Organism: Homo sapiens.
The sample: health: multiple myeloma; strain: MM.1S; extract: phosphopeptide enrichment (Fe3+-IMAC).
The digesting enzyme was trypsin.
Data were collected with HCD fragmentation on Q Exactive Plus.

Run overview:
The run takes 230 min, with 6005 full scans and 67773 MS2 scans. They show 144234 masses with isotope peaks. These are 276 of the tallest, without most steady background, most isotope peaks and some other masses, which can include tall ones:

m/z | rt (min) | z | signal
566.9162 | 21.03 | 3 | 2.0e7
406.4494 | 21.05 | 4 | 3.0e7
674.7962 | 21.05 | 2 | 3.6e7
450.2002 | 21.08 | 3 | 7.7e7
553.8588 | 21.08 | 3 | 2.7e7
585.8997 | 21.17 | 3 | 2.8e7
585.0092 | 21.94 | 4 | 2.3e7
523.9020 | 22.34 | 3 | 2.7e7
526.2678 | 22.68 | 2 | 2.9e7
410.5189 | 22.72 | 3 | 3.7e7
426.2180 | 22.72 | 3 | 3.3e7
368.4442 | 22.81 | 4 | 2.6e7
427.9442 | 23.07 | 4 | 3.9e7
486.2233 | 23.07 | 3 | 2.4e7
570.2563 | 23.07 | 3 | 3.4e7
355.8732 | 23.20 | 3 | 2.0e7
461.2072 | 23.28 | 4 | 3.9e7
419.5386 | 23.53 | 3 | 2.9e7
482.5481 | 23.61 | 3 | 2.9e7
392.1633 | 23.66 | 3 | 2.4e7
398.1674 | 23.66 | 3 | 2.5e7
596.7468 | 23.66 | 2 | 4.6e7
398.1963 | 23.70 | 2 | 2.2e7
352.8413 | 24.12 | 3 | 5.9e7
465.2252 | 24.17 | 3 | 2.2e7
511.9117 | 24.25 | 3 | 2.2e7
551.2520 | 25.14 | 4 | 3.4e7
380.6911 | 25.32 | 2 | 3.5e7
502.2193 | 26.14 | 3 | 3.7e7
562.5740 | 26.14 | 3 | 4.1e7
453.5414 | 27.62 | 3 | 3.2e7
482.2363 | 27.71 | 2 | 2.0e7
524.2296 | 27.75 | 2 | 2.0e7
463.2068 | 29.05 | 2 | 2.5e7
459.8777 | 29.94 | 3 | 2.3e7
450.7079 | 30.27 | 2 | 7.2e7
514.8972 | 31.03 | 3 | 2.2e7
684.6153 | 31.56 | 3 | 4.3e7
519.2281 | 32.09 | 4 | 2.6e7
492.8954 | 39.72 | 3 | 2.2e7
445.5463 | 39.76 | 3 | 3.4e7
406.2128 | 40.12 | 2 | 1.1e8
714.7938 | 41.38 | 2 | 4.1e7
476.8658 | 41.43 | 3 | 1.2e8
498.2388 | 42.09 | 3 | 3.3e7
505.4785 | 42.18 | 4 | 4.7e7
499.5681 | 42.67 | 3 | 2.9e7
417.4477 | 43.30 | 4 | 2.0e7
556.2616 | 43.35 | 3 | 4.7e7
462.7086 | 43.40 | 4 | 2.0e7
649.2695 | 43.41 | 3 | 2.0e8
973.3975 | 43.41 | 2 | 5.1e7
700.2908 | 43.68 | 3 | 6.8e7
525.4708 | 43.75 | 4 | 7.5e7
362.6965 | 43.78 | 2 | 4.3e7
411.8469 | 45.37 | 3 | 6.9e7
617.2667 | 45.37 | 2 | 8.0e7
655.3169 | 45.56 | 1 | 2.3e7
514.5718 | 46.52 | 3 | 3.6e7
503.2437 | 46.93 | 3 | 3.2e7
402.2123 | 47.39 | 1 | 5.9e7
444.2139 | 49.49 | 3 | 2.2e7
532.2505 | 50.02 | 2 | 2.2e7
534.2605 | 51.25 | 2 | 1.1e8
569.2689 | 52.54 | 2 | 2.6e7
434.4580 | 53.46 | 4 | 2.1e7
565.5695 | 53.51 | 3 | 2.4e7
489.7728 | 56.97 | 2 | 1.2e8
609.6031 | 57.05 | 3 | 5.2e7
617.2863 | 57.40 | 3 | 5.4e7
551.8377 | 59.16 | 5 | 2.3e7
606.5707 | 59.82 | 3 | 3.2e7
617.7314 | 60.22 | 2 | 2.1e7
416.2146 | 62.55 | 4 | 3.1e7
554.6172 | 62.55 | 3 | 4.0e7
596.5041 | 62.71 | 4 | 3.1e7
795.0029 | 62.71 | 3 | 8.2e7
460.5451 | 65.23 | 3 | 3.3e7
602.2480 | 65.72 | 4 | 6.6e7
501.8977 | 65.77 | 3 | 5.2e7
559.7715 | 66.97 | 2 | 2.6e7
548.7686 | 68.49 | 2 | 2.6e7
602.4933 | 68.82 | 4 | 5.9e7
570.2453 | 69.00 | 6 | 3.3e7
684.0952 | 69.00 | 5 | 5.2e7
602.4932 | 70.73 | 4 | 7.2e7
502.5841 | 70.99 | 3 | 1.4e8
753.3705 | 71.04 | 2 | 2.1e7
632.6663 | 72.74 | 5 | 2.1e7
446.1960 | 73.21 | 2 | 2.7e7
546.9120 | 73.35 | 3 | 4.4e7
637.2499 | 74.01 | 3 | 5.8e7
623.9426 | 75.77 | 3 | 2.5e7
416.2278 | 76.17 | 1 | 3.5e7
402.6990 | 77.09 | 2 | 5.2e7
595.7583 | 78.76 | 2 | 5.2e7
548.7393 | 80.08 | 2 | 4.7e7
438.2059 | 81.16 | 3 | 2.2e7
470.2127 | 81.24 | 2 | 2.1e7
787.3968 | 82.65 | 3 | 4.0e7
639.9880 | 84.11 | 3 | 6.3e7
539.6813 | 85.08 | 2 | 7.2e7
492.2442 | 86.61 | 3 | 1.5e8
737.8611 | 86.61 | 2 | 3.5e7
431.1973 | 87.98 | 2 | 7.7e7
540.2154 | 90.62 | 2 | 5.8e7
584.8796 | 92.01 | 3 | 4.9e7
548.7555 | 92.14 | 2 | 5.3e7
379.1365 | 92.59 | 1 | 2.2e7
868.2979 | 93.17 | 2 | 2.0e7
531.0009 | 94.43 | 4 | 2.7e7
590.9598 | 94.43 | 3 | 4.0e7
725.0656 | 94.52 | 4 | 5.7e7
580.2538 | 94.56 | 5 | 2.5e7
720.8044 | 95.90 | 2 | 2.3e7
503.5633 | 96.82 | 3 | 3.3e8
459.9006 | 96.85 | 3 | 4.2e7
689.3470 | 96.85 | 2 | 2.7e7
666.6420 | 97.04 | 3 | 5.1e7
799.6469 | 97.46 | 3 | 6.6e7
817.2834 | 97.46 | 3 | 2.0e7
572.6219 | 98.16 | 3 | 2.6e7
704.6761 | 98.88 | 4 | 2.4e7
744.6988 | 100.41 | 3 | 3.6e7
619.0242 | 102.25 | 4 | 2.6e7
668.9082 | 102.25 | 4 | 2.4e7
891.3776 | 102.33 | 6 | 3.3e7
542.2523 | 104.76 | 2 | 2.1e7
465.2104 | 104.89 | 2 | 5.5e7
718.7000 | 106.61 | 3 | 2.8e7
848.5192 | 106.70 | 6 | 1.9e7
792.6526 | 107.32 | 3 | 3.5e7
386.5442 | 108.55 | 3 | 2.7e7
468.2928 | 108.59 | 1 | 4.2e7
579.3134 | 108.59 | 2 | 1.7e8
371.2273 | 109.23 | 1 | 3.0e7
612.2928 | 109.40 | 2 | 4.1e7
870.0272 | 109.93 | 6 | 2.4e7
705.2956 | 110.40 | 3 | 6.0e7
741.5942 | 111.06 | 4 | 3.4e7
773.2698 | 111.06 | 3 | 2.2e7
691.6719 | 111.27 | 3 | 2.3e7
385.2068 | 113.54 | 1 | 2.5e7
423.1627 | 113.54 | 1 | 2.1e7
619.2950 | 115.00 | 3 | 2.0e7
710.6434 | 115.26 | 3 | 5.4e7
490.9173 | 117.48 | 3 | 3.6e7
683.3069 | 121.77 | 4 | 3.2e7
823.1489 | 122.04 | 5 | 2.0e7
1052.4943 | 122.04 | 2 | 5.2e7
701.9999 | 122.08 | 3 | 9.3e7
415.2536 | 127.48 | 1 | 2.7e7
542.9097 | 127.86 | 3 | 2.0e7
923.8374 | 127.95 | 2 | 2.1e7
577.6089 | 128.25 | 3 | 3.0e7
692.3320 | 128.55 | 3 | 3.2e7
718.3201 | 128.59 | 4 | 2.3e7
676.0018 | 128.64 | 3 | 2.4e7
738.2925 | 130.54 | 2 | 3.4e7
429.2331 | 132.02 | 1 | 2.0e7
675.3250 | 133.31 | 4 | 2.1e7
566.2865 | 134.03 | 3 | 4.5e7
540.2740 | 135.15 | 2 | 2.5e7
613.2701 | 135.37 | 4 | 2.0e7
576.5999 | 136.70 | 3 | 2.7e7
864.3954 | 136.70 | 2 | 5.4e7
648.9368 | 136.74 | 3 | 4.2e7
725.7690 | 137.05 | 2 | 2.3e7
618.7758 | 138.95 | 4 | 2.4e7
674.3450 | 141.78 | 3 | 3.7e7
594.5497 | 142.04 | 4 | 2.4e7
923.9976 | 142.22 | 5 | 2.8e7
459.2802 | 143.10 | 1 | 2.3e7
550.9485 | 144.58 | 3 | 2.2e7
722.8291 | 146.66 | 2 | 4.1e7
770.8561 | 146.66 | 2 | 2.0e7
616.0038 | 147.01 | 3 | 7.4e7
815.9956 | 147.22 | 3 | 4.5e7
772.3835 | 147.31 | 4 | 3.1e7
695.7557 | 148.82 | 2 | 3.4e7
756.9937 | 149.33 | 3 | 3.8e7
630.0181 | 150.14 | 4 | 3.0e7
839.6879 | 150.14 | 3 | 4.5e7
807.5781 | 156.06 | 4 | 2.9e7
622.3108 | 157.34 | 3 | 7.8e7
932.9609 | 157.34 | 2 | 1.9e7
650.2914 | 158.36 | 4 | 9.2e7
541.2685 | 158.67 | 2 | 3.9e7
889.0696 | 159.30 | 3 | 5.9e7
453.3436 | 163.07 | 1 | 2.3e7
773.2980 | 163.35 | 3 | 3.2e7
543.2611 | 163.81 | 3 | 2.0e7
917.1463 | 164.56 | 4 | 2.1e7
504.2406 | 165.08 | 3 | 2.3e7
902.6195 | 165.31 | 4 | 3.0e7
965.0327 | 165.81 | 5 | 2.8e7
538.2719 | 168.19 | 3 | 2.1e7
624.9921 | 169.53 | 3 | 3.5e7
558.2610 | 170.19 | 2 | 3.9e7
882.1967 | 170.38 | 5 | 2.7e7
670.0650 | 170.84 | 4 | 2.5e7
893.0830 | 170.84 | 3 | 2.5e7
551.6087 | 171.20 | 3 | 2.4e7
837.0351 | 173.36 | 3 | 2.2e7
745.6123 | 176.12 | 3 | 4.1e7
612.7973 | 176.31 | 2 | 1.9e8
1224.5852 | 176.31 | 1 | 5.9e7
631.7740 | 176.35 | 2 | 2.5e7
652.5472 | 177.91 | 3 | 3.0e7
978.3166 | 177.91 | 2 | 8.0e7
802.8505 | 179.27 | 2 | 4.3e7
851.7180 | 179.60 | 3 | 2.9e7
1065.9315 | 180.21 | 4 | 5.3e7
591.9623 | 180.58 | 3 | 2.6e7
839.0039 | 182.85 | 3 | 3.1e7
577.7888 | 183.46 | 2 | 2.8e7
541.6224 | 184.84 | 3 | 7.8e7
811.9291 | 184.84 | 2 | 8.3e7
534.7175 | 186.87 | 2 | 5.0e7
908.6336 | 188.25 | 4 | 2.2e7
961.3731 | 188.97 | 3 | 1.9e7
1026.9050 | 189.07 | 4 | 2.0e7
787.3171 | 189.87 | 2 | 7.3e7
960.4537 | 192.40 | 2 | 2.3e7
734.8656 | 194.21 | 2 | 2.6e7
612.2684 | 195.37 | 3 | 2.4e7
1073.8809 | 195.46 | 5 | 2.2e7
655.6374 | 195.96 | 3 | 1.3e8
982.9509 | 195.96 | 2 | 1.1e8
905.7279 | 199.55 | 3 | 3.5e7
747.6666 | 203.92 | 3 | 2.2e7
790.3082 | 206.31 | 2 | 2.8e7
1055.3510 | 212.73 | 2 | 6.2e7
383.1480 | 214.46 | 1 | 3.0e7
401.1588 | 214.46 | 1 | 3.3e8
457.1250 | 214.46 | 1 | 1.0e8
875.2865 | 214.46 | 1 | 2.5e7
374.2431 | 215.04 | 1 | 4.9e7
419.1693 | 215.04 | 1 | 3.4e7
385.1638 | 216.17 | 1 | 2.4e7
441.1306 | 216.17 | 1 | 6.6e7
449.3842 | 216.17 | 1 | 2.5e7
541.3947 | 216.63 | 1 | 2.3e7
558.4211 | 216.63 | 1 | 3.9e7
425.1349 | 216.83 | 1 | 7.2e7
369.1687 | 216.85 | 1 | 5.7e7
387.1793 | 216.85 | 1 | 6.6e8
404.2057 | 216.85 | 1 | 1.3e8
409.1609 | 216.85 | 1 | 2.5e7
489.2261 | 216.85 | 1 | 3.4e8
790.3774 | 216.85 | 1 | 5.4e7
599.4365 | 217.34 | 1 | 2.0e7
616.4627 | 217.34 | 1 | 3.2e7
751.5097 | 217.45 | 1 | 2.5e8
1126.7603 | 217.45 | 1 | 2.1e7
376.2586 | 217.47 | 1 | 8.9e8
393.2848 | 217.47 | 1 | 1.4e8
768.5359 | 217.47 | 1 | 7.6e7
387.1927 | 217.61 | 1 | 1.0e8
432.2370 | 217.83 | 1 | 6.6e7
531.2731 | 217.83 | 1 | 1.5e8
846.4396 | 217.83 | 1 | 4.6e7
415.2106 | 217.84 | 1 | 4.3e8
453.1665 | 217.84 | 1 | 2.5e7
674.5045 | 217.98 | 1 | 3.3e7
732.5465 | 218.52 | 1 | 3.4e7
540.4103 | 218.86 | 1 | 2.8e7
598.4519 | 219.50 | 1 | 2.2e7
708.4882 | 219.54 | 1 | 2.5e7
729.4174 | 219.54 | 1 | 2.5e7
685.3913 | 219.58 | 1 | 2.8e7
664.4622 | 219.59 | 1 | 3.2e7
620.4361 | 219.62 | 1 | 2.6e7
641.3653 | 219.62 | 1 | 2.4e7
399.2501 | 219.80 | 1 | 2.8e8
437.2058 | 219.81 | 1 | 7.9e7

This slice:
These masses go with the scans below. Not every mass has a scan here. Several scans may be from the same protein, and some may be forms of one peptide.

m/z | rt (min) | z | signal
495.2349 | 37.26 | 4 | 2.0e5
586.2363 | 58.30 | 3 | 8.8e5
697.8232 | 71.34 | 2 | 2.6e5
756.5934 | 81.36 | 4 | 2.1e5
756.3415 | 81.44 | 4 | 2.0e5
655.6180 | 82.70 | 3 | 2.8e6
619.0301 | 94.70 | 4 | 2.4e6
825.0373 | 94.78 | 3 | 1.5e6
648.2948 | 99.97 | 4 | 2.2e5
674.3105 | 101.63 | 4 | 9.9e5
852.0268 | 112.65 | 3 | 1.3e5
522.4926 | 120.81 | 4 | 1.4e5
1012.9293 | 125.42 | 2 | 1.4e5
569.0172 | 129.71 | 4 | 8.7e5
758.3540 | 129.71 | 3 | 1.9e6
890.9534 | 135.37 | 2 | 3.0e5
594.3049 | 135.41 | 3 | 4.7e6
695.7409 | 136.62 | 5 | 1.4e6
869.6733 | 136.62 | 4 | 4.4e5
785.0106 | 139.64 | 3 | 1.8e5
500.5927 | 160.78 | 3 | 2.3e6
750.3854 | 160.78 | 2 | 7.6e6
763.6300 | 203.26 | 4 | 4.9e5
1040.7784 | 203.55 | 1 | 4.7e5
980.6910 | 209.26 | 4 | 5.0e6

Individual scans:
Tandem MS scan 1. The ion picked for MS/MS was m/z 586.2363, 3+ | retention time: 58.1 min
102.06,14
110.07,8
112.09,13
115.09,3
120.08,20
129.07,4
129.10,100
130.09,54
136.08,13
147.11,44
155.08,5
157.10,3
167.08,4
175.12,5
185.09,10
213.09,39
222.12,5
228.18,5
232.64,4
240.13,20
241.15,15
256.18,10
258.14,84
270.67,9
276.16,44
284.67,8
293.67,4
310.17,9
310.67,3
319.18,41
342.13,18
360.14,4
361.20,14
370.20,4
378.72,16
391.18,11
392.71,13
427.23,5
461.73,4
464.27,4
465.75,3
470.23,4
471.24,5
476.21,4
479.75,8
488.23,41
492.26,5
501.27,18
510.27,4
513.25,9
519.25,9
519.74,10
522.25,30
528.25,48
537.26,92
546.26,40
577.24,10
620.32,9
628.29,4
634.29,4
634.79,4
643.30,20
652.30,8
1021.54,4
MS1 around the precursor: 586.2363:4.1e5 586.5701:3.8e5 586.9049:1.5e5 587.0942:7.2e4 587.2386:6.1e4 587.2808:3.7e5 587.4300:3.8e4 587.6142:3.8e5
Shortlist:
1. RVS(+79.97)RSSFS(+79.97)SDPDEK: unlikely
2. RVS(+79.97)RSSFSS(+79.97)DPDEK: unlikely
3. RVSRSSFS(+79.97)S(+79.97)DPDEK: unlikely
4. RVS(+79.97)RSS(+79.97)FSSDPDEK: unlikely
Peak assignments (top candidate): 102.06: imm E | 112.09: imm R-NH3 | 120.08: b2-NH3++ | 129.10: y1-H2O | 130.09: y1-NH3 | 147.11: y1 | 228.18: a2 | 241.15: b4-H3PO4++ | 256.18: b2 | 258.14: y2-H2O | 276.16: y2 | 284.67: b5-H3PO4++ | 342.13: PDE internal | 391.18: y3 | 470.23: y4-H2O | 488.23: y4

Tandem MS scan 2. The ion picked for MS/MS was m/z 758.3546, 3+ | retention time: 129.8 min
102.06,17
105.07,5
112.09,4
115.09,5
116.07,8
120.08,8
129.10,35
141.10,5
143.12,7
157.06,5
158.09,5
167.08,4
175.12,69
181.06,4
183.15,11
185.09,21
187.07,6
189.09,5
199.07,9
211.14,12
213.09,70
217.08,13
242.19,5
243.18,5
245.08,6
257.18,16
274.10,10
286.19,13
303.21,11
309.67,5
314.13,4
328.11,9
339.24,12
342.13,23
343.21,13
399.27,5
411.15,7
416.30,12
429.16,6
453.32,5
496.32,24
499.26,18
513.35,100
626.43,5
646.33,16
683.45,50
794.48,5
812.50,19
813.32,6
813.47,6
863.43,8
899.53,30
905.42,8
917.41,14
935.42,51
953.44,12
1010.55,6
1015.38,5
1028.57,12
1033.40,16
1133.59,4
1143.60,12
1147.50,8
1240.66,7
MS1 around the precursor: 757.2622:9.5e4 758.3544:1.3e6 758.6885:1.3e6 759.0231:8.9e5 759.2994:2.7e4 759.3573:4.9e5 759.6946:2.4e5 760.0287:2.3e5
Shortlist:
1. VSRSS(+79.97)FSSDPDESEGIPLKR: possible
2. VSRS(+79.97)SFSSDPDESEGIPLKR: possible
3. VS(+79.97)RSSFSSDPDESEGIPLKR: unlikely
Peak assignments (top candidate): 102.06: imm E | 112.09: imm R-NH3 | 120.08: imm F | 158.09: y1-NH3 | 175.12: y1 | 183.15: IP-CO internal | 185.09: DP-CO internal | 187.07: EG internal | 189.09: ES-CO internal | 199.07: ES-H2O internal | 211.14: IP internal | 213.09: DP internal | 217.08: ES internal | 242.19: LK internal | 245.08: DE internal | 257.18: y4++ | 274.10: SEG internal | 286.19: y2-NH3 | 303.21: y2 | 328.11: DPD internal | 339.24: PLK internal | 342.13: PDE internal | 343.21: b3 | 399.27: y3-NH3 | 416.30: y3 | 429.16: PDES internal | 496.32: y4-NH3 | 499.26: b5-H3PO4 | 513.35: y4 | 626.43: y5 | 646.33: b6-H3PO4 | 683.45: y6 | 794.48: y7-H2O | 812.50: y7 | 813.32: b7-H2O | 899.53: y8 | 935.42: b9-H3PO4 | 1015.38: b9-H2O | 1028.57: y9 | 1033.40: b9 | 1143.60: y10 | 1147.50: b11-H3PO4 | 1240.66: y11

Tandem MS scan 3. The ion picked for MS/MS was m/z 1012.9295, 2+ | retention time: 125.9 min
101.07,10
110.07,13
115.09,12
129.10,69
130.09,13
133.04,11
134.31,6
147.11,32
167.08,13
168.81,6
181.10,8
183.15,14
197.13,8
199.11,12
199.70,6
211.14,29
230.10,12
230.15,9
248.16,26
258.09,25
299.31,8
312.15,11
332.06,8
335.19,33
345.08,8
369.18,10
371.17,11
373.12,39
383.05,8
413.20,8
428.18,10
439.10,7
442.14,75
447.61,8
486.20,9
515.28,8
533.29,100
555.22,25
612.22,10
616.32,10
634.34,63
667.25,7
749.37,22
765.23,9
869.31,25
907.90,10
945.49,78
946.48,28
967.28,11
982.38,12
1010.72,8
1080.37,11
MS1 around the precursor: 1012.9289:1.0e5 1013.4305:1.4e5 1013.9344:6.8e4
Shortlist:
1. IPC(+57.02)DS(+79.97)PQSDPVDTPTSTK: likely
2. IPC(+57.02)DSPQS(+79.97)DPVDTPTSTK: unlikely
Peak assignments (top candidate): 101.07: imm Q | 129.10: y1-H2O | 130.09: y1-NH3 | 133.04: imm C(cam) | 147.11: y1 | 181.10: TP-H2O internal | 183.15: a2 | 197.13: PV internal | 199.11: TP internal | 211.14: b2 | 230.10: PC(+57.02)-CO internal | 230.15: y2-H2O | 248.16: y2 | 258.09: PC(+57.02) internal | 312.15: DPV internal | 335.19: y3 | 371.17: b3 | 373.12: PC(+57.02)D internal | 413.20: PVDT internal | 428.18: PQSD internal | 486.20: b4 | 515.28: y5-H2O | 533.29: y5 | 555.22: b5-H3PO4 | 616.32: y6-H2O | 634.34: y6 | 749.37: y7 | 765.23: PC(+57.02)DS(+79.97)PQ internal | 945.49: y9 | 982.38: b9-H3PO4 | 1080.37: b9

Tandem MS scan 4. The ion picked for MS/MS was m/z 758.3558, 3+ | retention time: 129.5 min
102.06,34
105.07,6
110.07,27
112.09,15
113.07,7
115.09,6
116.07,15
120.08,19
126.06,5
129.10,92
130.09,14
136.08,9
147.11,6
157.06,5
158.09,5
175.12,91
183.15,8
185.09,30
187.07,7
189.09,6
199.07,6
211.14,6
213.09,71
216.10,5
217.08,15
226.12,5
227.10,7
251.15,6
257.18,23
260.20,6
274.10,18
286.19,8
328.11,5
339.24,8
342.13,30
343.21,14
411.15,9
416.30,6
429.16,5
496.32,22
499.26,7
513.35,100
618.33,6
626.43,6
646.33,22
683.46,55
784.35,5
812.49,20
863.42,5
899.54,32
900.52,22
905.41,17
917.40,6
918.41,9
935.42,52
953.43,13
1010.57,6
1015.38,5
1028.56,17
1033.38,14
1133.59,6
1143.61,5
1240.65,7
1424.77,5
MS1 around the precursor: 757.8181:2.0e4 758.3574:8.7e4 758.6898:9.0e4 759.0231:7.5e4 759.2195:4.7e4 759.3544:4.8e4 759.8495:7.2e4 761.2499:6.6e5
Shortlist:
1. VSRS(+79.97)SFSSDPDESEGIPLKR: possible
2. VSRSS(+79.97)FSSDPDESEGIPLKR: possible
3. VSRSSFS(+79.97)SDPDESEGIPLKR: unlikely
4. VSRSSFSS(+79.97)DPDESEGIPLKR: unlikely
Peak assignments (top candidate): 102.06: imm E | 112.09: imm R-NH3 | 120.08: imm F | 158.09: y1-NH3 | 175.12: y1 | 183.15: IP-CO internal | 185.09: DP-CO internal | 187.07: EG internal | 189.09: ES-CO internal | 199.07: ES-H2O internal | 211.14: IP internal | 213.09: DP internal | 217.08: ES internal | 257.18: y4++ | 274.10: SEG internal | 286.19: y2-NH3 | 328.11: DPD internal | 339.24: PLK internal | 342.13: PDE internal | 343.21: b3 | 416.30: y3 | 429.16: PDES internal | 496.32: y4-NH3 | 499.26: b5-H3PO4 | 513.35: y4 | 626.43: y5 | 646.33: b6-H3PO4 | 683.46: y6 | 812.49: y7 | 899.54: y8 | 935.42: b9-H3PO4 | 1010.57: y9-H2O | 1015.38: b9-H2O | 1028.56: y9 | 1033.38: b9 | 1240.65: y11

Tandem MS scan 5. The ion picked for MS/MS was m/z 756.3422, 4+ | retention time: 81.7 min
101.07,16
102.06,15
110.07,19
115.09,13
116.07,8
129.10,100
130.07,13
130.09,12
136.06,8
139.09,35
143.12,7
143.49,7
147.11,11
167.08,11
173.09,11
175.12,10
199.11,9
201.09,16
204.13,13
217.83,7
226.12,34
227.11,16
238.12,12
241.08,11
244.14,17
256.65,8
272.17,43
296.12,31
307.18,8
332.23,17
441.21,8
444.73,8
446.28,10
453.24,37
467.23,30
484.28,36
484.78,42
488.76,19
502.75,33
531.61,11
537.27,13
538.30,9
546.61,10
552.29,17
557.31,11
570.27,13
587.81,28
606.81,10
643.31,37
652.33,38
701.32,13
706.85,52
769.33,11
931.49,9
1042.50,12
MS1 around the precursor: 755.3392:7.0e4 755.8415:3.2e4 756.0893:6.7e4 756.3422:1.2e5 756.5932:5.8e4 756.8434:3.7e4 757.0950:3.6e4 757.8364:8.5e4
Shortlist:
1. SRPKSGGS(+79.97)GHAVAEPAS(+79.97)PEQELDQNKGK with an M+1 precursor: possible
2. SRPKS(+79.97)GGSGHAVAEPAS(+79.97)PEQELDQNKGK with an M+1 precursor: possible
Peak assignments (top candidate): 101.07: imm Q | 102.06: imm E | 110.07: imm H | 129.10: y1-H2O | 130.09: y1-NH3 | 147.11: y1 | 204.13: y2 | 227.11: b2-NH3 | 244.14: b2 | 307.18: b6++ | 332.23: y3 | 446.28: y4 | 467.23: b10-H3PO4++ | 502.75: b11-H3PO4++ | 552.29: b12-H3PO4++ | 557.31: y5-NH3 | 587.81: b13-H3PO4++ | 643.31: y11++ | 652.33: b14-H3PO4++ | 701.32: b14++ | 931.49: y8 | 1042.50: y9-NH3

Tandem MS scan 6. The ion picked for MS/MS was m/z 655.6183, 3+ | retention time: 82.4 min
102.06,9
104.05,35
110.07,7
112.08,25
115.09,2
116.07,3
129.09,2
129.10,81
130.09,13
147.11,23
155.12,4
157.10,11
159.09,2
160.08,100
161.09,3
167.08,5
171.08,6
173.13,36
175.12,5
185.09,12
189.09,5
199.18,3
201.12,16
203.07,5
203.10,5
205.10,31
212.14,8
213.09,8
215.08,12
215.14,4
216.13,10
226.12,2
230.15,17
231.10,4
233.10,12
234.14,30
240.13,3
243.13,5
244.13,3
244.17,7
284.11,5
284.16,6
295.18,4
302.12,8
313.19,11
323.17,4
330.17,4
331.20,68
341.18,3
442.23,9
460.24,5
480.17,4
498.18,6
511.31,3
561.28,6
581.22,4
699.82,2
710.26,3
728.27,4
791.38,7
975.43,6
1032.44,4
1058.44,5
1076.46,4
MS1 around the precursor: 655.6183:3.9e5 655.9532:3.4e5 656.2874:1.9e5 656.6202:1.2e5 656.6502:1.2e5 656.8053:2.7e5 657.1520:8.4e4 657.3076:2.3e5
Shortlist:
1. MTSLETKTS(+79.97)DTETEPSK: likely
2. MTSLETKT(+79.97)SDTETEPSK: unlikely
Peak assignments (top candidate): 102.06: imm E | 104.05: imm M | 129.10: y1-H2O | 130.09: y1-NH3 | 147.11: y1 | 157.10: y3-H2O++ | 205.10: a2 | 215.08: b2-H2O | 216.13: y2-H2O | 233.10: b2 | 234.14: y2 | 302.12: b3-H2O | 313.19: y3-H2O | 330.17: SLE internal | 331.20: y3 | 442.23: y4-H2O | 460.24: y4 | 561.28: y5 | 791.38: y7 | 975.43: y9-H3PO4

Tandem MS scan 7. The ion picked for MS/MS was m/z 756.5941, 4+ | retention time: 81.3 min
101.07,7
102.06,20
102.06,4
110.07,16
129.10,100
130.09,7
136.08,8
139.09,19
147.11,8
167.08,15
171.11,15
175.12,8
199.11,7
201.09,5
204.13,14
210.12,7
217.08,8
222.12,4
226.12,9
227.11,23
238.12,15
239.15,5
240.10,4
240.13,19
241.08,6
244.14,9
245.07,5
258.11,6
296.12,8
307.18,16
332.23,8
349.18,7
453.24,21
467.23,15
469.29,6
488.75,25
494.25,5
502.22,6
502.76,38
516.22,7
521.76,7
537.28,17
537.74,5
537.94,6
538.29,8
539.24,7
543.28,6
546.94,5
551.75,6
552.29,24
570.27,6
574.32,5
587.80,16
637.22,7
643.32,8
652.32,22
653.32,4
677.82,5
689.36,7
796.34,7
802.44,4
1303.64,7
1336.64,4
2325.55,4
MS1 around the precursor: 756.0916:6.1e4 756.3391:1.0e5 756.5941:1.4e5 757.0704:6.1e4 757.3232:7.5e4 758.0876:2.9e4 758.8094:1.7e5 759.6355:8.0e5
Shortlist:
1. SRPKSGGS(+79.97)GHAVAEPAS(+79.97)PEQELDQNKGK with an M+2 precursor: likely
2. SRPKS(+79.97)GGSGHAVAEPAS(+79.97)PEQELDQNKGK with an M+2 precursor: unlikely
Peak assignments (top candidate): 101.07: imm Q | 102.06: imm E | 110.07: imm H | 129.10: y1-H2O | 130.09: y1-NH3 | 147.11: y1 | 204.13: y2 | 227.11: b2-NH3 | 244.14: b2 | 307.18: b6++ | 332.23: y3 | 467.23: b10-H3PO4++ | 469.29: b4 | 502.76: b11-H3PO4++ | 516.22: b10++ | 521.76: y9-NH3++ | 551.75: b11++ | 552.29: b12-H3PO4++ | 574.32: y5 | 587.80: b13-H3PO4++ | 643.32: y11++ | 652.32: b14-H3PO4++ | 677.82: y12-H3PO4++ | 689.36: y6 | 802.44: y7 | 1303.64: b14-H3PO4

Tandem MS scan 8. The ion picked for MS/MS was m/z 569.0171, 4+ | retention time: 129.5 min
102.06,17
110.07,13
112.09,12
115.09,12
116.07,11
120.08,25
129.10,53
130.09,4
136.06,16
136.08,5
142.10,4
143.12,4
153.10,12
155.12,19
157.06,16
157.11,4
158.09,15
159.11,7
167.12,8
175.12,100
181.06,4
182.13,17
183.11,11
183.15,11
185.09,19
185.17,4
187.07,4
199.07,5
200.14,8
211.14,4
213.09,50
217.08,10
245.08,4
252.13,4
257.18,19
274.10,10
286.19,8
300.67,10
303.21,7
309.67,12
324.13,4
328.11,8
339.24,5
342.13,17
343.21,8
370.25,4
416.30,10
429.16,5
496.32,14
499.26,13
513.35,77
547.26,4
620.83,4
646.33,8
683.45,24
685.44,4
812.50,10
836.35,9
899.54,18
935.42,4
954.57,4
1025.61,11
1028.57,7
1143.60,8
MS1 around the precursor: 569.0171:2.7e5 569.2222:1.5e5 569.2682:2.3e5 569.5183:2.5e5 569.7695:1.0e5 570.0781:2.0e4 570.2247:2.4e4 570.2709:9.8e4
Shortlist:
1. VSRSS(+79.97)FSSDPDESEGIPLKR: possible
2. VSRS(+79.97)SFSSDPDESEGIPLKR: unlikely
3. VSRSSFSS(+79.97)DPDESEGIPLKR: unlikely
4. VSRSSFS(+79.97)SDPDESEGIPLKR: unlikely
Peak assignments (top candidate): 102.06: imm E | 112.09: imm R-NH3 | 120.08: imm F | 157.11: y1-H2O | 158.09: y1-NH3 | 159.11: a2 | 175.12: y1 | 183.15: IP-CO internal | 185.09: DP-CO internal | 187.07: EG internal | 199.07: ES-H2O internal | 200.14: y3-NH3++ | 211.14: IP internal | 213.09: DP internal | 217.08: ES internal | 245.08: DE internal | 257.18: y4++ | 274.10: SEG internal | 286.19: y2-NH3 | 303.21: y2 | 328.11: DPD internal | 339.24: PLK internal | 342.13: PDE internal | 343.21: b3 | 416.30: y3 | 429.16: PDES internal | 496.32: y4-NH3 | 499.26: b5-H3PO4 | 513.35: y4 | 620.83: y11++ | 646.33: b6-H3PO4 | 683.45: y6 | 812.50: y7 | 899.54: y8 | 935.42: b9-H3PO4 | 1028.57: y9 | 1143.60: y10

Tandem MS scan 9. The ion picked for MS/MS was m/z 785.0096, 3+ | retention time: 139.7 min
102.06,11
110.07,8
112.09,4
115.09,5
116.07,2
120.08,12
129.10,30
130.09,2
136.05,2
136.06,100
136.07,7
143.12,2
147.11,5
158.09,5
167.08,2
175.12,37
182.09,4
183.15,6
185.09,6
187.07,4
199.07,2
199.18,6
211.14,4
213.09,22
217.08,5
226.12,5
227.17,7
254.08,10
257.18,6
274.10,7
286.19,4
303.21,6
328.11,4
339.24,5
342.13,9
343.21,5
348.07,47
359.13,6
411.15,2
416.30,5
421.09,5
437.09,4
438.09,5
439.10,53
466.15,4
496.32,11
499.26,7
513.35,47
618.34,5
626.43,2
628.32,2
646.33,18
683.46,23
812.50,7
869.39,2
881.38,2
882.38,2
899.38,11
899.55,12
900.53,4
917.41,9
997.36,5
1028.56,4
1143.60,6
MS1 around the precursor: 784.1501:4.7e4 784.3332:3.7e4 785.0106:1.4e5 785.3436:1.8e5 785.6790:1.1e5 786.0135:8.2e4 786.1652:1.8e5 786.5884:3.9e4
Shortlist:
1. VSRSS(+79.97)FSS(+79.97)DPDESEGIPLKR: unlikely
2. VSRS(+79.97)SFSS(+79.97)DPDESEGIPLKR: unlikely
3. VSRSS(+79.97)FS(+79.97)SDPDESEGIPLKR: unlikely
4. VSRS(+79.97)SFS(+79.97)SDPDESEGIPLKR: unlikely
Peak assignments (top candidate): 102.06: imm E | 112.09: imm R-NH3 | 120.08: imm F | 158.09: y1-NH3 | 175.12: y1 | 257.18: y4++ | 274.10: SEG internal | 286.19: y2-NH3 | 303.21: y2 | 328.11: DPD internal | 339.24: PLK internal | 342.13: PDE internal | 343.21: b3 | 416.30: y3 | 496.32: y4-NH3 | 499.26: b5-H3PO4 | 513.35: y4 | 626.43: y5 | 646.33: b6-H3PO4 | 683.46: y6 | 812.50: y7 | 1028.56: y9 | 1143.60: y10

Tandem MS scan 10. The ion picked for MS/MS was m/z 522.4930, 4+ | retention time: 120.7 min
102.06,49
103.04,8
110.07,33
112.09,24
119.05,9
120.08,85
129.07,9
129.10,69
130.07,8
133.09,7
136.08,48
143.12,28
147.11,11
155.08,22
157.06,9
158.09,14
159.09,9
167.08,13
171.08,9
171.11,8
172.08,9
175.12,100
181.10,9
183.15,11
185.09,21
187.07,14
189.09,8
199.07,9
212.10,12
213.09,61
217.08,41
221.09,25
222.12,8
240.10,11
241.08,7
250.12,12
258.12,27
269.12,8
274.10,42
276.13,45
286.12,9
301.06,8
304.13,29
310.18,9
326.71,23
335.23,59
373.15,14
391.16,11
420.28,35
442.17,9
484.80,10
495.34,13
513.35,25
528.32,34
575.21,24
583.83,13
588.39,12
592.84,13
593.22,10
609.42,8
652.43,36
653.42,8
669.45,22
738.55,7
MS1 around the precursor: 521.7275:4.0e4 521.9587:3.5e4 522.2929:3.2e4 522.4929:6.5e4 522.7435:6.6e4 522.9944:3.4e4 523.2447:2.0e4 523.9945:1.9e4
Shortlist:
1. SS(+79.97)FSSDPDESEGIPLKRR: possible
2. S(+79.97)SFSSDPDESEGIPLKRR: unlikely
3. SSFS(+79.97)SDPDESEGIPLKRR: unlikely
4. SSFSS(+79.97)DPDESEGIPLKRR: unlikely
Peak assignments (top candidate): 102.06: imm E | 112.09: imm R-NH3 | 120.08: imm F | 157.06: b2-H3PO4 | 158.09: y1-NH3 | 175.12: y1 | 274.10: SEG internal | 304.13: b3-H3PO4 | 326.71: y5-NH3++ | 335.23: y5++ | 391.16: b4-H3PO4 | 420.28: y7++ | 484.80: y8++ | 495.34: PLKR internal | 528.32: y9++ | 583.83: y10-H2O++ | 592.84: y10++ | 593.22: b6-H3PO4 | 652.43: y5-NH3 | 669.45: y5

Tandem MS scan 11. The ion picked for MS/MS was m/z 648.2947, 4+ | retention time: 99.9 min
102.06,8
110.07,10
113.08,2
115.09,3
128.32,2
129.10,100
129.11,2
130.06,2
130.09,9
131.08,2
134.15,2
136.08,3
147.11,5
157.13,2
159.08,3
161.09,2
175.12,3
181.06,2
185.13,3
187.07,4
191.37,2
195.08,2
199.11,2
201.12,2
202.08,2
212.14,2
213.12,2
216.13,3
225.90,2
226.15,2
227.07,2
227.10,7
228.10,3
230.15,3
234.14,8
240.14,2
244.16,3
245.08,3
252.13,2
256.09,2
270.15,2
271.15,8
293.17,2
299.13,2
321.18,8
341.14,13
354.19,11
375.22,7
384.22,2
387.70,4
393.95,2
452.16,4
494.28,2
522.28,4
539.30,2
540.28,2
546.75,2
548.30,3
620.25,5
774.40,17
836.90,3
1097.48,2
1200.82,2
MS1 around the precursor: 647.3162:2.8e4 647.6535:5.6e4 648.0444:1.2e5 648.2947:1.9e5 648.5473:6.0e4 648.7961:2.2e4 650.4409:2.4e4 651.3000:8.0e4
Shortlist:
1. NRT(+79.97)PAKVEDAADS(+79.97)ATKPENLSSK with an M+1 precursor: possible
2. NRT(+79.97)PAKVEDAADSAT(+79.97)KPENLSSK with an M+1 precursor: unlikely
Peak assignments (top candidate): 102.06: imm E | 129.10: y1-H2O | 130.09: y1-NH3 | 147.11: y1 | 161.09: y3++ | 216.13: y2-H2O | 234.14: y2 | 271.15: b2 | 321.18: y3 | 341.14: PEN internal | 354.19: b3-H3PO4 | 375.22: b7-H3PO4++ | 387.70: y7++ | 452.16: b3 | 522.28: b5-H3PO4 | 548.30: y5 | 620.25: b5 | 774.40: y7

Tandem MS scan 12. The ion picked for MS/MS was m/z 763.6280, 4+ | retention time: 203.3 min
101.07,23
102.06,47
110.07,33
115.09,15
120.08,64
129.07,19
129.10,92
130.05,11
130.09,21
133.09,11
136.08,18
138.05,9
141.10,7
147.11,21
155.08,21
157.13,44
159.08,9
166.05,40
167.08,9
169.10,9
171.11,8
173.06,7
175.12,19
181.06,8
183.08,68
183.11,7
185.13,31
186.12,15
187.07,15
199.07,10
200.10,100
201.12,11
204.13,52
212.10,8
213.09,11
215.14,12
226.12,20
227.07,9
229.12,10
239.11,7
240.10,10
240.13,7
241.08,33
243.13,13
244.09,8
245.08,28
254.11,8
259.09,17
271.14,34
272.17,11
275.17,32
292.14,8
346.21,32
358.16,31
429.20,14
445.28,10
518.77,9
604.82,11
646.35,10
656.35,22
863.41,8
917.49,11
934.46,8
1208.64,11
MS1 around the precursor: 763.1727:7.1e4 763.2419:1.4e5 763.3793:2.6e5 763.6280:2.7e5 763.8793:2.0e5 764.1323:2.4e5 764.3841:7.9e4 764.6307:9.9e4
Shortlist:
1. AQALEDLAGFKELFQT(+79.97)PGHTEELVAAGK with an M+1 precursor: probable
Peak assignments: 101.07: imm Q | 102.06: imm E | 110.07: imm H | 120.08: imm F | 129.10: y1-H2O | 130.09: y1-NH3 | 147.11: y1 | 183.08: b2-NH3 | 186.12: y2-H2O | 200.10: b2 | 204.13: y2 | 254.11: b3-NH3 | 271.14: b3 | 275.17: y3 | 292.14: PGH internal | 346.21: y4 | 358.16: LED internal | 429.20: ALED internal | 445.28: y5 | 518.77: y10-H2O++ | 604.82: y12++ | 917.49: y9 | 1208.64: y12

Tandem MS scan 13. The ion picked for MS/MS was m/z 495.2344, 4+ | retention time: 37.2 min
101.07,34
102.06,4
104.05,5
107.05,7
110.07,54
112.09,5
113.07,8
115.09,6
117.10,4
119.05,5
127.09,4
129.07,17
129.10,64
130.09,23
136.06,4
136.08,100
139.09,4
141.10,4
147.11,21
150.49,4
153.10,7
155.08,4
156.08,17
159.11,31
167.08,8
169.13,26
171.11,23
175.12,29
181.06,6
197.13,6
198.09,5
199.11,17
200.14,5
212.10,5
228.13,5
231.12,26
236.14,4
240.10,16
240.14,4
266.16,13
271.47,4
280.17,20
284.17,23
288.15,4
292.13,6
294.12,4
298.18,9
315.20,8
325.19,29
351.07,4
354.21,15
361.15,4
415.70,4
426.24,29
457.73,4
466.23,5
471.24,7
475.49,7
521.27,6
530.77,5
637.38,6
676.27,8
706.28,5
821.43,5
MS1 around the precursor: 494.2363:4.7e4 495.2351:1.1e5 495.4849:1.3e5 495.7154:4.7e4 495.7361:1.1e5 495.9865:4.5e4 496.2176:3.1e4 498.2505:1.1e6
Shortlist:
1. TPVQYSQQQNS(+79.97)PQKHK: likely
2. TPVQYS(+79.97)QQQNSPQKHK: unlikely
3. TPVQY(+79.97)SQQQNSPQKHK: unlikely
Peak assignments (top candidate): 101.07: imm Q | 110.07: imm H | 129.10: y1-H2O | 130.09: y1-NH3 | 136.08: imm Y | 147.11: y1 | 171.11: a2 | 199.11: b2 | 266.16: y2-H2O | 280.17: b3-H2O | 284.17: y2 | 298.18: b3 | 325.19: PVQ internal | 354.21: PQK internal | 426.24: b4 | 637.38: y5

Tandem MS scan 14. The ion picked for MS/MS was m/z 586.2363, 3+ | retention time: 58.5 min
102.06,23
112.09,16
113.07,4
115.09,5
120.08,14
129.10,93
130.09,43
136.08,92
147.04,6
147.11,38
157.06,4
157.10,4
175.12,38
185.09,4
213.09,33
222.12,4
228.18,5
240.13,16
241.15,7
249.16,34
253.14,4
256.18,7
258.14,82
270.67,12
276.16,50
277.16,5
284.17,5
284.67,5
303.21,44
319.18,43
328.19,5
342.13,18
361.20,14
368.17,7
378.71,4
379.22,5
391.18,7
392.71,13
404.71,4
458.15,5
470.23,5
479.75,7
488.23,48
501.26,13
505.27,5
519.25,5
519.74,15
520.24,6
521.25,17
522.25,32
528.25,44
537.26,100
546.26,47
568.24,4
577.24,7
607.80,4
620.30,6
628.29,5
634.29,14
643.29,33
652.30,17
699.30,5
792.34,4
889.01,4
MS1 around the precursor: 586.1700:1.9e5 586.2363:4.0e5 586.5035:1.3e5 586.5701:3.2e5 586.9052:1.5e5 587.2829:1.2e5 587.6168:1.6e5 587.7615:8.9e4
Shortlist:
1. RVS(+79.97)RSSFSS(+79.97)DPDEK: unlikely
2. RVS(+79.97)RSSFS(+79.97)SDPDEK: unlikely
3. RVS(+79.97)RSS(+79.97)FSSDPDEK: unlikely
4. RVSRS(+79.97)SFS(+79.97)SDPDEK: unlikely
Peak assignments (top candidate): 102.06: imm E | 112.09: imm R-NH3 | 120.08: b2-NH3++ | 129.10: y1-H2O | 130.09: y1-NH3 | 147.11: y1 | 228.18: a2 | 241.15: b4-H3PO4++ | 256.18: b2 | 258.14: y2-H2O | 276.16: y2 | 284.67: b5-H3PO4++ | 328.19: b6-H3PO4++ | 342.13: PDE internal | 368.17: b6-H2O++ | 391.18: y3 | 470.23: y4-H2O | 488.23: y4

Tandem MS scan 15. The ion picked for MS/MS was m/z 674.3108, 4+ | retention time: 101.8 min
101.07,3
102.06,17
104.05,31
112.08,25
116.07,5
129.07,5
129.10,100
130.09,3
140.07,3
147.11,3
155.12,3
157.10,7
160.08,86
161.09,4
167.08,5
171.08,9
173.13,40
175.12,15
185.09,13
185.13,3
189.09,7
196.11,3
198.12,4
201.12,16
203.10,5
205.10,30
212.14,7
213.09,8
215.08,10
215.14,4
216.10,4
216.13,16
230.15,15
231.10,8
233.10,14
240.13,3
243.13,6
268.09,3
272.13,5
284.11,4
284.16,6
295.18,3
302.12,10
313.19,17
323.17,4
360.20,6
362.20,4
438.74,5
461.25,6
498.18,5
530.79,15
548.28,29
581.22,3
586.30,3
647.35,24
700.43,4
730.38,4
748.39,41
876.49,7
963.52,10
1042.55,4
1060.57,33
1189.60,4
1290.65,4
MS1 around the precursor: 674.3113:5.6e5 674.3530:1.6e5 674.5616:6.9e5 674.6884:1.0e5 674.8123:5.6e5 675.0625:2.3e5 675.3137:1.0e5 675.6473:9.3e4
Shortlist:
1. MTSLETKTS(+79.97)DTETEPSKTVSTANR: unlikely
2. MTS(+79.97)LETKTSDTETEPSKTVSTANR: unlikely
3. MTSLET(+79.97)KTSDTETEPSKTVSTANR: unlikely
4. MTSLETKTSDT(+79.97)ETEPSKTVSTANR: unlikely
Peak assignments (top candidate): 102.06: imm E | 104.05: imm M | 175.12: y1 | 205.10: a2 | 215.08: b2-H2O | 233.10: b2 | 272.13: y2-NH3 | 295.18: PSK-H2O internal | 302.12: b3-H2O | 313.19: PSK internal | 360.20: y3 | 438.74: y8++ | 461.25: y4 | 530.79: y10++ | 548.28: y5 | 586.30: y11-H2O++ | 647.35: y6 | 730.38: y7-H2O | 748.39: y7 | 876.49: y8 | 963.52: y9 | 1060.57: y10

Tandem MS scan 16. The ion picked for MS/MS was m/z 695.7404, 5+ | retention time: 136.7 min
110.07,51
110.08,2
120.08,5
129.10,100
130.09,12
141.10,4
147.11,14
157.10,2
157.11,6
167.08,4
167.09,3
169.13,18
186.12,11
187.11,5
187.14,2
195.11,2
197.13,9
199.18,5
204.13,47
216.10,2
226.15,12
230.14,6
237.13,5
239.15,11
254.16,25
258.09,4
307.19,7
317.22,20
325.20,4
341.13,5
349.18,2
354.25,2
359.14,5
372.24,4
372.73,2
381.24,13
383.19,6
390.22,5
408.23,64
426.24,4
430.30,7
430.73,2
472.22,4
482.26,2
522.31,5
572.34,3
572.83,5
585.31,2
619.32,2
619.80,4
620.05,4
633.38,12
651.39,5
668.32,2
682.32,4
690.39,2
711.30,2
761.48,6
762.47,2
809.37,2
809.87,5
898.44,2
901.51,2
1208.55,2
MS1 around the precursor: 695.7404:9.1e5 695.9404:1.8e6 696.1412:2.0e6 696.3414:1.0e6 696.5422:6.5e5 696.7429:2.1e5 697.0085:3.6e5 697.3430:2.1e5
Shortlist:
1. RPAT(+79.97)PKKPVGEVHSQFSTGHANS(+79.97)PC(+57.02)TIIIGK: likely
2. RPAT(+79.97)PKKPVGEVHSQFS(+79.97)TGHANSPC(+57.02)TIIIGK: unlikely
Peak assignments (top candidate): 110.07: imm H | 120.08: imm F | 129.10: y1-H2O | 130.09: y1-NH3 | 147.11: y1 | 157.10: VG internal | 169.13: PV-CO internal | 186.12: y2-H2O | 187.11: y2-NH3 | 197.13: PV internal | 204.13: y2 | 216.10: SQ internal | 226.15: PK internal | 237.13: b2-NH3 | 254.16: b2 | 258.09: PC(+57.02) internal | 307.19: b3-H2O | 317.22: y3 | 325.20: b3 | 341.13: PC(+57.02)T-H2O internal | 354.25: PKK internal | 359.14: PC(+57.02)T internal | 381.24: b7-H3PO4++ | 383.19: PVGE internal | 408.23: b4-H3PO4 | 430.30: y4 | 472.22: PC(+57.02)TI internal | 482.26: PVGEV internal | 572.34: b11-H3PO4++ | 585.31: PC(+57.02)TII internal | 619.32: PVGEVH internal | 633.38: b6-H3PO4 | 690.39: b13-H3PO4++ | 761.48: b7-H3PO4 | 809.37: y15-H2O++ | 809.87: y15-NH3++ | 901.51: y8

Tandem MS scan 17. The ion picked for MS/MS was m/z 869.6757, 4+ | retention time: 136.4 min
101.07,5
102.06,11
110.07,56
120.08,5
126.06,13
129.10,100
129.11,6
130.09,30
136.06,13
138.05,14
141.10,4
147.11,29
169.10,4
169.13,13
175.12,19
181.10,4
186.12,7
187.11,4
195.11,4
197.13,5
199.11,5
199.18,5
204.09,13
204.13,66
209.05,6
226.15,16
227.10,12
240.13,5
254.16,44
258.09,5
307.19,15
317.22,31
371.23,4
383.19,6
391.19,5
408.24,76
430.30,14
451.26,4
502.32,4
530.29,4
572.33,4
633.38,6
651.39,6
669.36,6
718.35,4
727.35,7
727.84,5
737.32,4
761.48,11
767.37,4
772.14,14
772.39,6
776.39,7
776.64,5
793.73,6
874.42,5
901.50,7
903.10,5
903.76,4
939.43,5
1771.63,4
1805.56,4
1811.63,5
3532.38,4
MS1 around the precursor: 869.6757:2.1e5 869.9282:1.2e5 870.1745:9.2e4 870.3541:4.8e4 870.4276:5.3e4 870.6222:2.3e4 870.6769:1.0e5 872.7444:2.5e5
Shortlist:
1. RPAT(+79.97)PKKPVGEVHSQFSTGHANS(+79.97)PC(+57.02)TIIIGK with an M+1 precursor: unlikely
2. RPAT(+79.97)PKKPVGEVHS(+79.97)QFSTGHANSPC(+57.02)TIIIGK with an M+1 precursor: unlikely
3. RPAT(+79.97)PKKPVGEVHSQFS(+79.97)TGHANSPC(+57.02)TIIIGK with an M+1 precursor: unlikely
4. RPAT(+79.97)PKKPVGEVHSQFST(+79.97)GHANSPC(+57.02)TIIIGK with an M+1 precursor: unlikely
Peak assignments (top candidate): 101.07: imm Q | 102.06: imm E | 110.07: imm H | 120.08: imm F | 129.10: y1-H2O | 129.11: a1 | 130.09: y1-NH3 | 141.10: PA-CO internal | 147.11: y1 | 169.10: PA internal | 169.13: PV-CO internal | 186.12: y2-H2O | 187.11: y2-NH3 | 197.13: PV internal | 204.13: y2 | 226.15: PK internal | 254.16: b2 | 258.09: PC(+57.02) internal | 307.19: b3-H2O | 317.22: y3 | 383.19: PVGE internal | 408.24: b4-H3PO4 | 430.30: y4 | 451.26: y8++ | 572.33: b11-H3PO4++ | 633.38: b6-H3PO4 | 761.48: b7-H3PO4

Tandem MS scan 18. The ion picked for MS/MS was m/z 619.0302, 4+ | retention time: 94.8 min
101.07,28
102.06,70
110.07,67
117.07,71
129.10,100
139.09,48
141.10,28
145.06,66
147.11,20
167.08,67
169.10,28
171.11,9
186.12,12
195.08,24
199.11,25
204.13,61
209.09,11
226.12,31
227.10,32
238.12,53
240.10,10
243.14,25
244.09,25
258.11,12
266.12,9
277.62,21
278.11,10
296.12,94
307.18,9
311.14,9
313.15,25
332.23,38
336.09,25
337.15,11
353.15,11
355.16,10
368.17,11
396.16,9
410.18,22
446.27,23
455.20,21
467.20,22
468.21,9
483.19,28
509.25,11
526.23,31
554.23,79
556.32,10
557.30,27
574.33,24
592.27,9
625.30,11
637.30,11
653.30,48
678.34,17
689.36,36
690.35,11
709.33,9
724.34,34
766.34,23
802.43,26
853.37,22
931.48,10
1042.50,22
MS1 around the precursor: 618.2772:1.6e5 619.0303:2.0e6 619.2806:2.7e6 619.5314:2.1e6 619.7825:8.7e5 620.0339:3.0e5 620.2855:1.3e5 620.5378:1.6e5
Shortlist:
1. SGGSGHAVAEPAS(+79.97)PEQELDQNKGK: confident
Peak assignments: 101.07: imm Q | 102.06: imm E | 110.07: imm H | 117.07: a2 | 129.10: y1-H2O | 145.06: b2 | 147.11: y1 | 186.12: y2-H2O | 204.13: y2 | 266.12: GHA internal | 277.62: b7++ | 332.23: y3 | 336.09: PAS(+79.97) internal | 337.15: PEQ-H2O internal | 353.15: SGHA internal | 355.16: PEQ internal | 446.27: y4 | 455.20: a6 | 483.19: b6 | 526.23: a7 | 554.23: b7 | 557.30: y5-NH3 | 574.33: y5 | 625.30: a8 | 653.30: b8 | 689.36: y6 | 724.34: b9 | 802.43: y7 | 853.37: b10 | 931.48: y8

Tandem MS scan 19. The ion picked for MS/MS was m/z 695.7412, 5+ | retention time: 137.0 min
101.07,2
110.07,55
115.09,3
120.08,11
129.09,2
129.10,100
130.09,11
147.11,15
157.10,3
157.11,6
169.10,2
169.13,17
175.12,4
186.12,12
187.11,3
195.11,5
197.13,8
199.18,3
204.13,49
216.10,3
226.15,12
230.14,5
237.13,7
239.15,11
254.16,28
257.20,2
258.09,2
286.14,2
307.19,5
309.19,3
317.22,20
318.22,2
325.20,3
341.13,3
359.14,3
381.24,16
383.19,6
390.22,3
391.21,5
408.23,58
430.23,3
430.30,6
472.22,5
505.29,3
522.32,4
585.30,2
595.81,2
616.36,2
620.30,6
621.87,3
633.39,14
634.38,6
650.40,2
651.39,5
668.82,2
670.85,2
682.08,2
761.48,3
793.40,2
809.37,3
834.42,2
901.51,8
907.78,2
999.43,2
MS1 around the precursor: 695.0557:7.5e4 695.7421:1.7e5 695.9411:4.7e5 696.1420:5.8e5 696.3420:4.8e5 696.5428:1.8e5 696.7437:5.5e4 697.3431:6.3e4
Shortlist:
1. RPAT(+79.97)PKKPVGEVHSQFSTGHANS(+79.97)PC(+57.02)TIIIGK: likely
2. RPAT(+79.97)PKKPVGEVHSQFS(+79.97)TGHANSPC(+57.02)TIIIGK: unlikely
Peak assignments (top candidate): 101.07: imm Q | 110.07: imm H | 120.08: imm F | 129.10: y1-H2O | 130.09: y1-NH3 | 147.11: y1 | 157.10: VG internal | 169.10: PA internal | 169.13: PV-CO internal | 186.12: y2-H2O | 187.11: y2-NH3 | 197.13: PV internal | 204.13: y2 | 216.10: SQ internal | 226.15: PK internal | 237.13: b2-NH3 | 254.16: b2 | 257.20: KK internal | 258.09: PC(+57.02) internal | 286.14: VGE internal | 307.19: b3-H2O | 317.22: y3 | 325.20: b3 | 341.13: PC(+57.02)T-H2O internal | 359.14: PC(+57.02)T internal | 381.24: b7-H3PO4++ | 383.19: PVGE internal | 408.23: b4-H3PO4 | 430.23: b7++ | 430.30: y4 | 472.22: PC(+57.02)TI internal | 505.29: b5-H3PO4 | 621.87: b12-H3PO4++ | 633.39: b6-H3PO4 | 670.85: b12++ | 761.48: b7-H3PO4 | 809.37: y15-H2O++ | 901.51: y8

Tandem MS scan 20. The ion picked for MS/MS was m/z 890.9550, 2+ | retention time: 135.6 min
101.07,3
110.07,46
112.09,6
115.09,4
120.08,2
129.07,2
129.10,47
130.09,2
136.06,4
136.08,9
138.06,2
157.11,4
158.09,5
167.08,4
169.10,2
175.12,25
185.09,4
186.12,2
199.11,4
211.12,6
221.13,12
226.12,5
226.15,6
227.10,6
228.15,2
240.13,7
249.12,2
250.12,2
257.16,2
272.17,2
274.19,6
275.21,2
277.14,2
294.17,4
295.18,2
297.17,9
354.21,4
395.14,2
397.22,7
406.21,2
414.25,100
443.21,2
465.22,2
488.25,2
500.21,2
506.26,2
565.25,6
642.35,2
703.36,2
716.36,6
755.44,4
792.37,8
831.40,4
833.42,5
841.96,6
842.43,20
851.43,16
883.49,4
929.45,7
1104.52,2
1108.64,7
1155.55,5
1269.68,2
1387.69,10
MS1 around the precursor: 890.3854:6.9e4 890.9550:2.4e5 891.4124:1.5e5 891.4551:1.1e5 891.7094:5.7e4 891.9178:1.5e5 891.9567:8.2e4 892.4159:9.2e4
Shortlist:
1. TFKES(+79.97)PKQILDPAAR: confident
Peak assignments: 101.07: imm Q | 112.09: imm R-NH3 | 120.08: imm F | 157.11: y1-H2O | 158.09: y1-NH3 | 175.12: y1 | 221.13: a2 | 228.15: y2-H2O | 240.13: PAA internal | 249.12: b2 | 354.21: PKQ internal | 397.22: y4-NH3 | 414.25: y4 | 488.25: b4-H2O | 506.26: b4 | 642.35: y6 | 755.44: y7 | 841.96: parent-H3PO4++ | 883.49: y8 | 1108.64: y10 | 1269.68: b11-H3PO4 | 1387.69: y12-NH3

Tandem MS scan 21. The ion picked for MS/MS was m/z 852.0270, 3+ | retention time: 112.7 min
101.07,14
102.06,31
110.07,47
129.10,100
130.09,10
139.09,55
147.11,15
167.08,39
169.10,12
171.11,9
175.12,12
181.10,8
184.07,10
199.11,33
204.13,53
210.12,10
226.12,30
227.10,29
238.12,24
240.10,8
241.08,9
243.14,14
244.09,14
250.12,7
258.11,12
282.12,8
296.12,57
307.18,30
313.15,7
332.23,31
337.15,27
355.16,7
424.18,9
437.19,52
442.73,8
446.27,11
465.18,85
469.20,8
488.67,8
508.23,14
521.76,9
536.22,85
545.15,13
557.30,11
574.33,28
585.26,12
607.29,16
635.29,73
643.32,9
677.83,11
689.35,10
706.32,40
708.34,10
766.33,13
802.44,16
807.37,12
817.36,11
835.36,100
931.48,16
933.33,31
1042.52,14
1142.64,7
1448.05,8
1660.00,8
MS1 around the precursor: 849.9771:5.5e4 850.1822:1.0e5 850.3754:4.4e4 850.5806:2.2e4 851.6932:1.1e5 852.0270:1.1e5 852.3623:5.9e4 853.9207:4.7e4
Shortlist:
1. S(+79.97)GGSGHAVAEPAS(+79.97)PEQELDQNKGK with an M+1 precursor: likely
2. SGGS(+79.97)GHAVAEPAS(+79.97)PEQELDQNKGK with an M+1 precursor: unlikely
Peak assignments (top candidate): 101.07: imm Q | 102.06: imm E | 110.07: imm H | 129.10: y1-H2O | 130.09: y1-NH3 | 147.11: y1 | 169.10: PA internal | 171.11: AV internal | 184.07: b3-H3PO4 | 199.11: EP-CO internal | 204.13: y2 | 227.10: EP internal | 240.10: EQ-H2O internal | 243.14: NK internal | 244.09: DQ internal | 258.11: EQ internal | 282.12: SGH internal | 332.23: y3 | 337.15: PEQ-H2O internal | 355.16: PEQ internal | 446.27: y4 | 465.18: b6-H3PO4 | 521.76: y9-NH3++ | 536.22: b7-H3PO4 | 545.15: b6-H2O | 557.30: y5-NH3 | 574.33: y5 | 635.29: b8-H3PO4 | 643.32: y11++ | 677.83: y12-H3PO4++ | 689.35: y6 | 706.32: b9-H3PO4 | 802.44: y7 | 835.36: b10-H3PO4 | 931.48: y8 | 933.33: b10 | 1042.52: y9-NH3

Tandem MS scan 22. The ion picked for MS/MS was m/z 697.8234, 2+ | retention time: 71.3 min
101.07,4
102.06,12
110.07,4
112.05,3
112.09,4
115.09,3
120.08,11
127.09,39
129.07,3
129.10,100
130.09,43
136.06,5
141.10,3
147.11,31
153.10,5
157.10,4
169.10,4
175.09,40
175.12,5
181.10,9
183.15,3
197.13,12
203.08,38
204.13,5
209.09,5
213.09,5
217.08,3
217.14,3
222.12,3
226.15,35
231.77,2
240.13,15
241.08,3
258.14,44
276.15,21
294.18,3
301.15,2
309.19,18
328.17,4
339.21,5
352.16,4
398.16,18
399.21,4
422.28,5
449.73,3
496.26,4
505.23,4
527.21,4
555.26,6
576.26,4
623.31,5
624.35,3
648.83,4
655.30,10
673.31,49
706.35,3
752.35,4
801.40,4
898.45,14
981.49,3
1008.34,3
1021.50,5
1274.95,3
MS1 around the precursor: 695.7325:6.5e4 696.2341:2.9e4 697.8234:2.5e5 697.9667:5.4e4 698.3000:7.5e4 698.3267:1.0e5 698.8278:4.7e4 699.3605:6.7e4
Shortlist:
1. AMLT(+79.97)PKPAGGDEK: confident
Peak assignments: 101.07: AG-CO internal | 102.06: imm E | 129.07: AG internal | 129.10: y1-H2O | 130.09: y1-NH3 | 141.10: PA-CO internal | 147.11: y1 | 169.10: PA internal | 175.09: a2 | 203.08: b2 | 226.15: PK internal | 258.14: y2-H2O | 276.15: y2 | 398.16: PAGGD internal | 399.21: b4-H3PO4 | 449.73: y9++ | 496.26: b5-H3PO4 | 527.21: PAGGDE internal | 576.26: y6 | 624.35: b6-H3PO4 | 648.83: parent-H3PO4++ | 655.30: y7-H2O | 673.31: y7 | 801.40: y8 | 898.45: y9 | 981.49: y10-H3PO4 | 1021.50: b11-H3PO4

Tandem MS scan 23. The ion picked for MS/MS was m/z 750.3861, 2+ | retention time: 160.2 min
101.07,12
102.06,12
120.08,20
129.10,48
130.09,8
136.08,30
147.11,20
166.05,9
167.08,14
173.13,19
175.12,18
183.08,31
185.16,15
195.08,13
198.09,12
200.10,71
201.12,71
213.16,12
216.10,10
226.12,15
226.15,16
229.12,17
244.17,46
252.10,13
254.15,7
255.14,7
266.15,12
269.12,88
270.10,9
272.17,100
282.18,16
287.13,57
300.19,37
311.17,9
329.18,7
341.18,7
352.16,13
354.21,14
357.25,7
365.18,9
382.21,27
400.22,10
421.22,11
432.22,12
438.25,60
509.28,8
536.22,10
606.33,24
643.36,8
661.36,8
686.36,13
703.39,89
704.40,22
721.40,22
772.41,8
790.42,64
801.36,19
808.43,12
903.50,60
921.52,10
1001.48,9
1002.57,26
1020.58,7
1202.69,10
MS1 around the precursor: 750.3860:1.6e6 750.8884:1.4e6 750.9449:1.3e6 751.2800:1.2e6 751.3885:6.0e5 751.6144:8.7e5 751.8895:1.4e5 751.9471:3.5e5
Shortlist:
1. AQSLVISPPAPS(+79.97)PR: confident
Peak assignments: 101.07: imm Q | 173.13: SL-CO internal | 175.12: y1 | 183.08: b2-NH3 | 185.16: LV-CO internal | 198.09: QS-H2O internal | 200.10: b2 | 201.12: SL internal | 213.16: LV internal | 216.10: QS internal | 255.14: y2-NH3 | 266.15: PPA internal | 269.12: b3-H2O | 272.17: y2 | 282.18: SLV-H2O internal | 287.13: b3 | 300.19: SLV internal | 311.17: QSL-H2O internal | 329.18: QSL internal | 382.21: b4-H2O | 400.22: b4 | 438.25: y4-H3PO4 | 509.28: y5-H3PO4 | 536.22: y4 | 606.33: y6-H3PO4 | 703.39: y7-H3PO4 | 790.42: y8-H3PO4 | 801.36: y7 | 903.50: y9-H3PO4 | 1001.48: y9 | 1002.57: y10-H3PO4 | 1202.69: y12-H3PO4

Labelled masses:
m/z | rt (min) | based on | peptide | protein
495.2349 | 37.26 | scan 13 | TPVQYSQQQNS(+79.97)PQKHK (site uncertain) | MKI67
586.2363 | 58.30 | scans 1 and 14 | RVS(+79.97)RSSFS(+79.97)SDPDEK (only a guess) | MKI67, if the peptide is right
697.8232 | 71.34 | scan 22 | AMLT(+79.97)PKPAGGDEK | MKI67
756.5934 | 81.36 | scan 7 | SRPKSGGS(+79.97)GHAVAEPAS(+79.97)PEQELDQNKGK with an M+2 precursor (site uncertain) | MKI67
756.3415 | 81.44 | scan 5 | SRPKSGGS(+79.97)GHAVAEPAS(+79.97)PEQELDQNKGK with an M+1 precursor (site uncertain) | MKI67
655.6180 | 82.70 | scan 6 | MTSLETKTS(+79.97)DTETEPSK (site uncertain) | MKI67
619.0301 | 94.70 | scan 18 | SGGSGHAVAEPAS(+79.97)PEQELDQNKGK | MKI67
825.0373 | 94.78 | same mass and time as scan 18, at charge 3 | SGGSGHAVAEPAS(+79.97)PEQELDQNKGK | MKI67
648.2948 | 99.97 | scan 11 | NRT(+79.97)PAKVEDAADS(+79.97)ATKPENLSSK with an M+1 precursor (site uncertain) | MKI67
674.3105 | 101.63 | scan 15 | MTSLETKTS(+79.97)DTETEPSKTVSTANR (only a guess) | MKI67, if the peptide is right
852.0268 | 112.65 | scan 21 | S(+79.97)GGSGHAVAEPAS(+79.97)PEQELDQNKGK with an M+1 precursor (site uncertain) | MKI67
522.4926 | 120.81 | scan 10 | SS(+79.97)FSSDPDESEGIPLKRR (site uncertain) | a variant or close relative of MKI67
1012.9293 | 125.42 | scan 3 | IPC(+57.02)DS(+79.97)PQSDPVDTPTSTK (site uncertain) | MKI67
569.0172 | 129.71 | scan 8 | VSRSS(+79.97)FSSDPDESEGIPLKR (site uncertain) | a variant or close relative of MKI67
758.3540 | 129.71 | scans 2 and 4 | VSRSS(+79.97)FSSDPDESEGIPLKR (site uncertain) | a variant or close relative of MKI67
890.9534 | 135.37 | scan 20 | TFKES(+79.97)PKQILDPAAR | MKI67
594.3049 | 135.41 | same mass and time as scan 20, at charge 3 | TFKES(+79.97)PKQILDPAAR | MKI67
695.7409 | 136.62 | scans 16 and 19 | RPAT(+79.97)PKKPVGEVHSQFSTGHANS(+79.97)PC(+57.02)TIIIGK (uncertain) | MKI67, if the peptide is right
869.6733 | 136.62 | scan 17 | RPAT(+79.97)PKKPVGEVHSQFSTGHANS(+79.97)PC(+57.02)TIIIGK with an M+1 precursor (site uncertain) | MKI67
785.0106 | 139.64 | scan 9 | VSRSS(+79.97)FSS(+79.97)DPDESEGIPLKR (site uncertain) | a variant or close relative of MKI67
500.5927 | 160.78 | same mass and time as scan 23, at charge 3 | AQSLVISPPAPS(+79.97)PR | MKI67
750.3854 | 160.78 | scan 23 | AQSLVISPPAPS(+79.97)PR | MKI67
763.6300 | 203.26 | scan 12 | AQALEDLAGFKELFQT(+79.97)PGHTEELVAAGK with an M+1 precursor | MKI67
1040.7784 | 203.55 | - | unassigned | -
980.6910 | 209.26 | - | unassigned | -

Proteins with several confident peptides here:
- Scans 2, 3, 4, 5, 6, 7, 8, 9, 10, 11, 12, 13, 17, 18, 20, 21, 22 and 23: 13 peptides of Proliferation marker protein Ki-67 (MKI67, P46013) or of its close relatives. Scans 1, 14, 15, 16 and 19 may belong here too.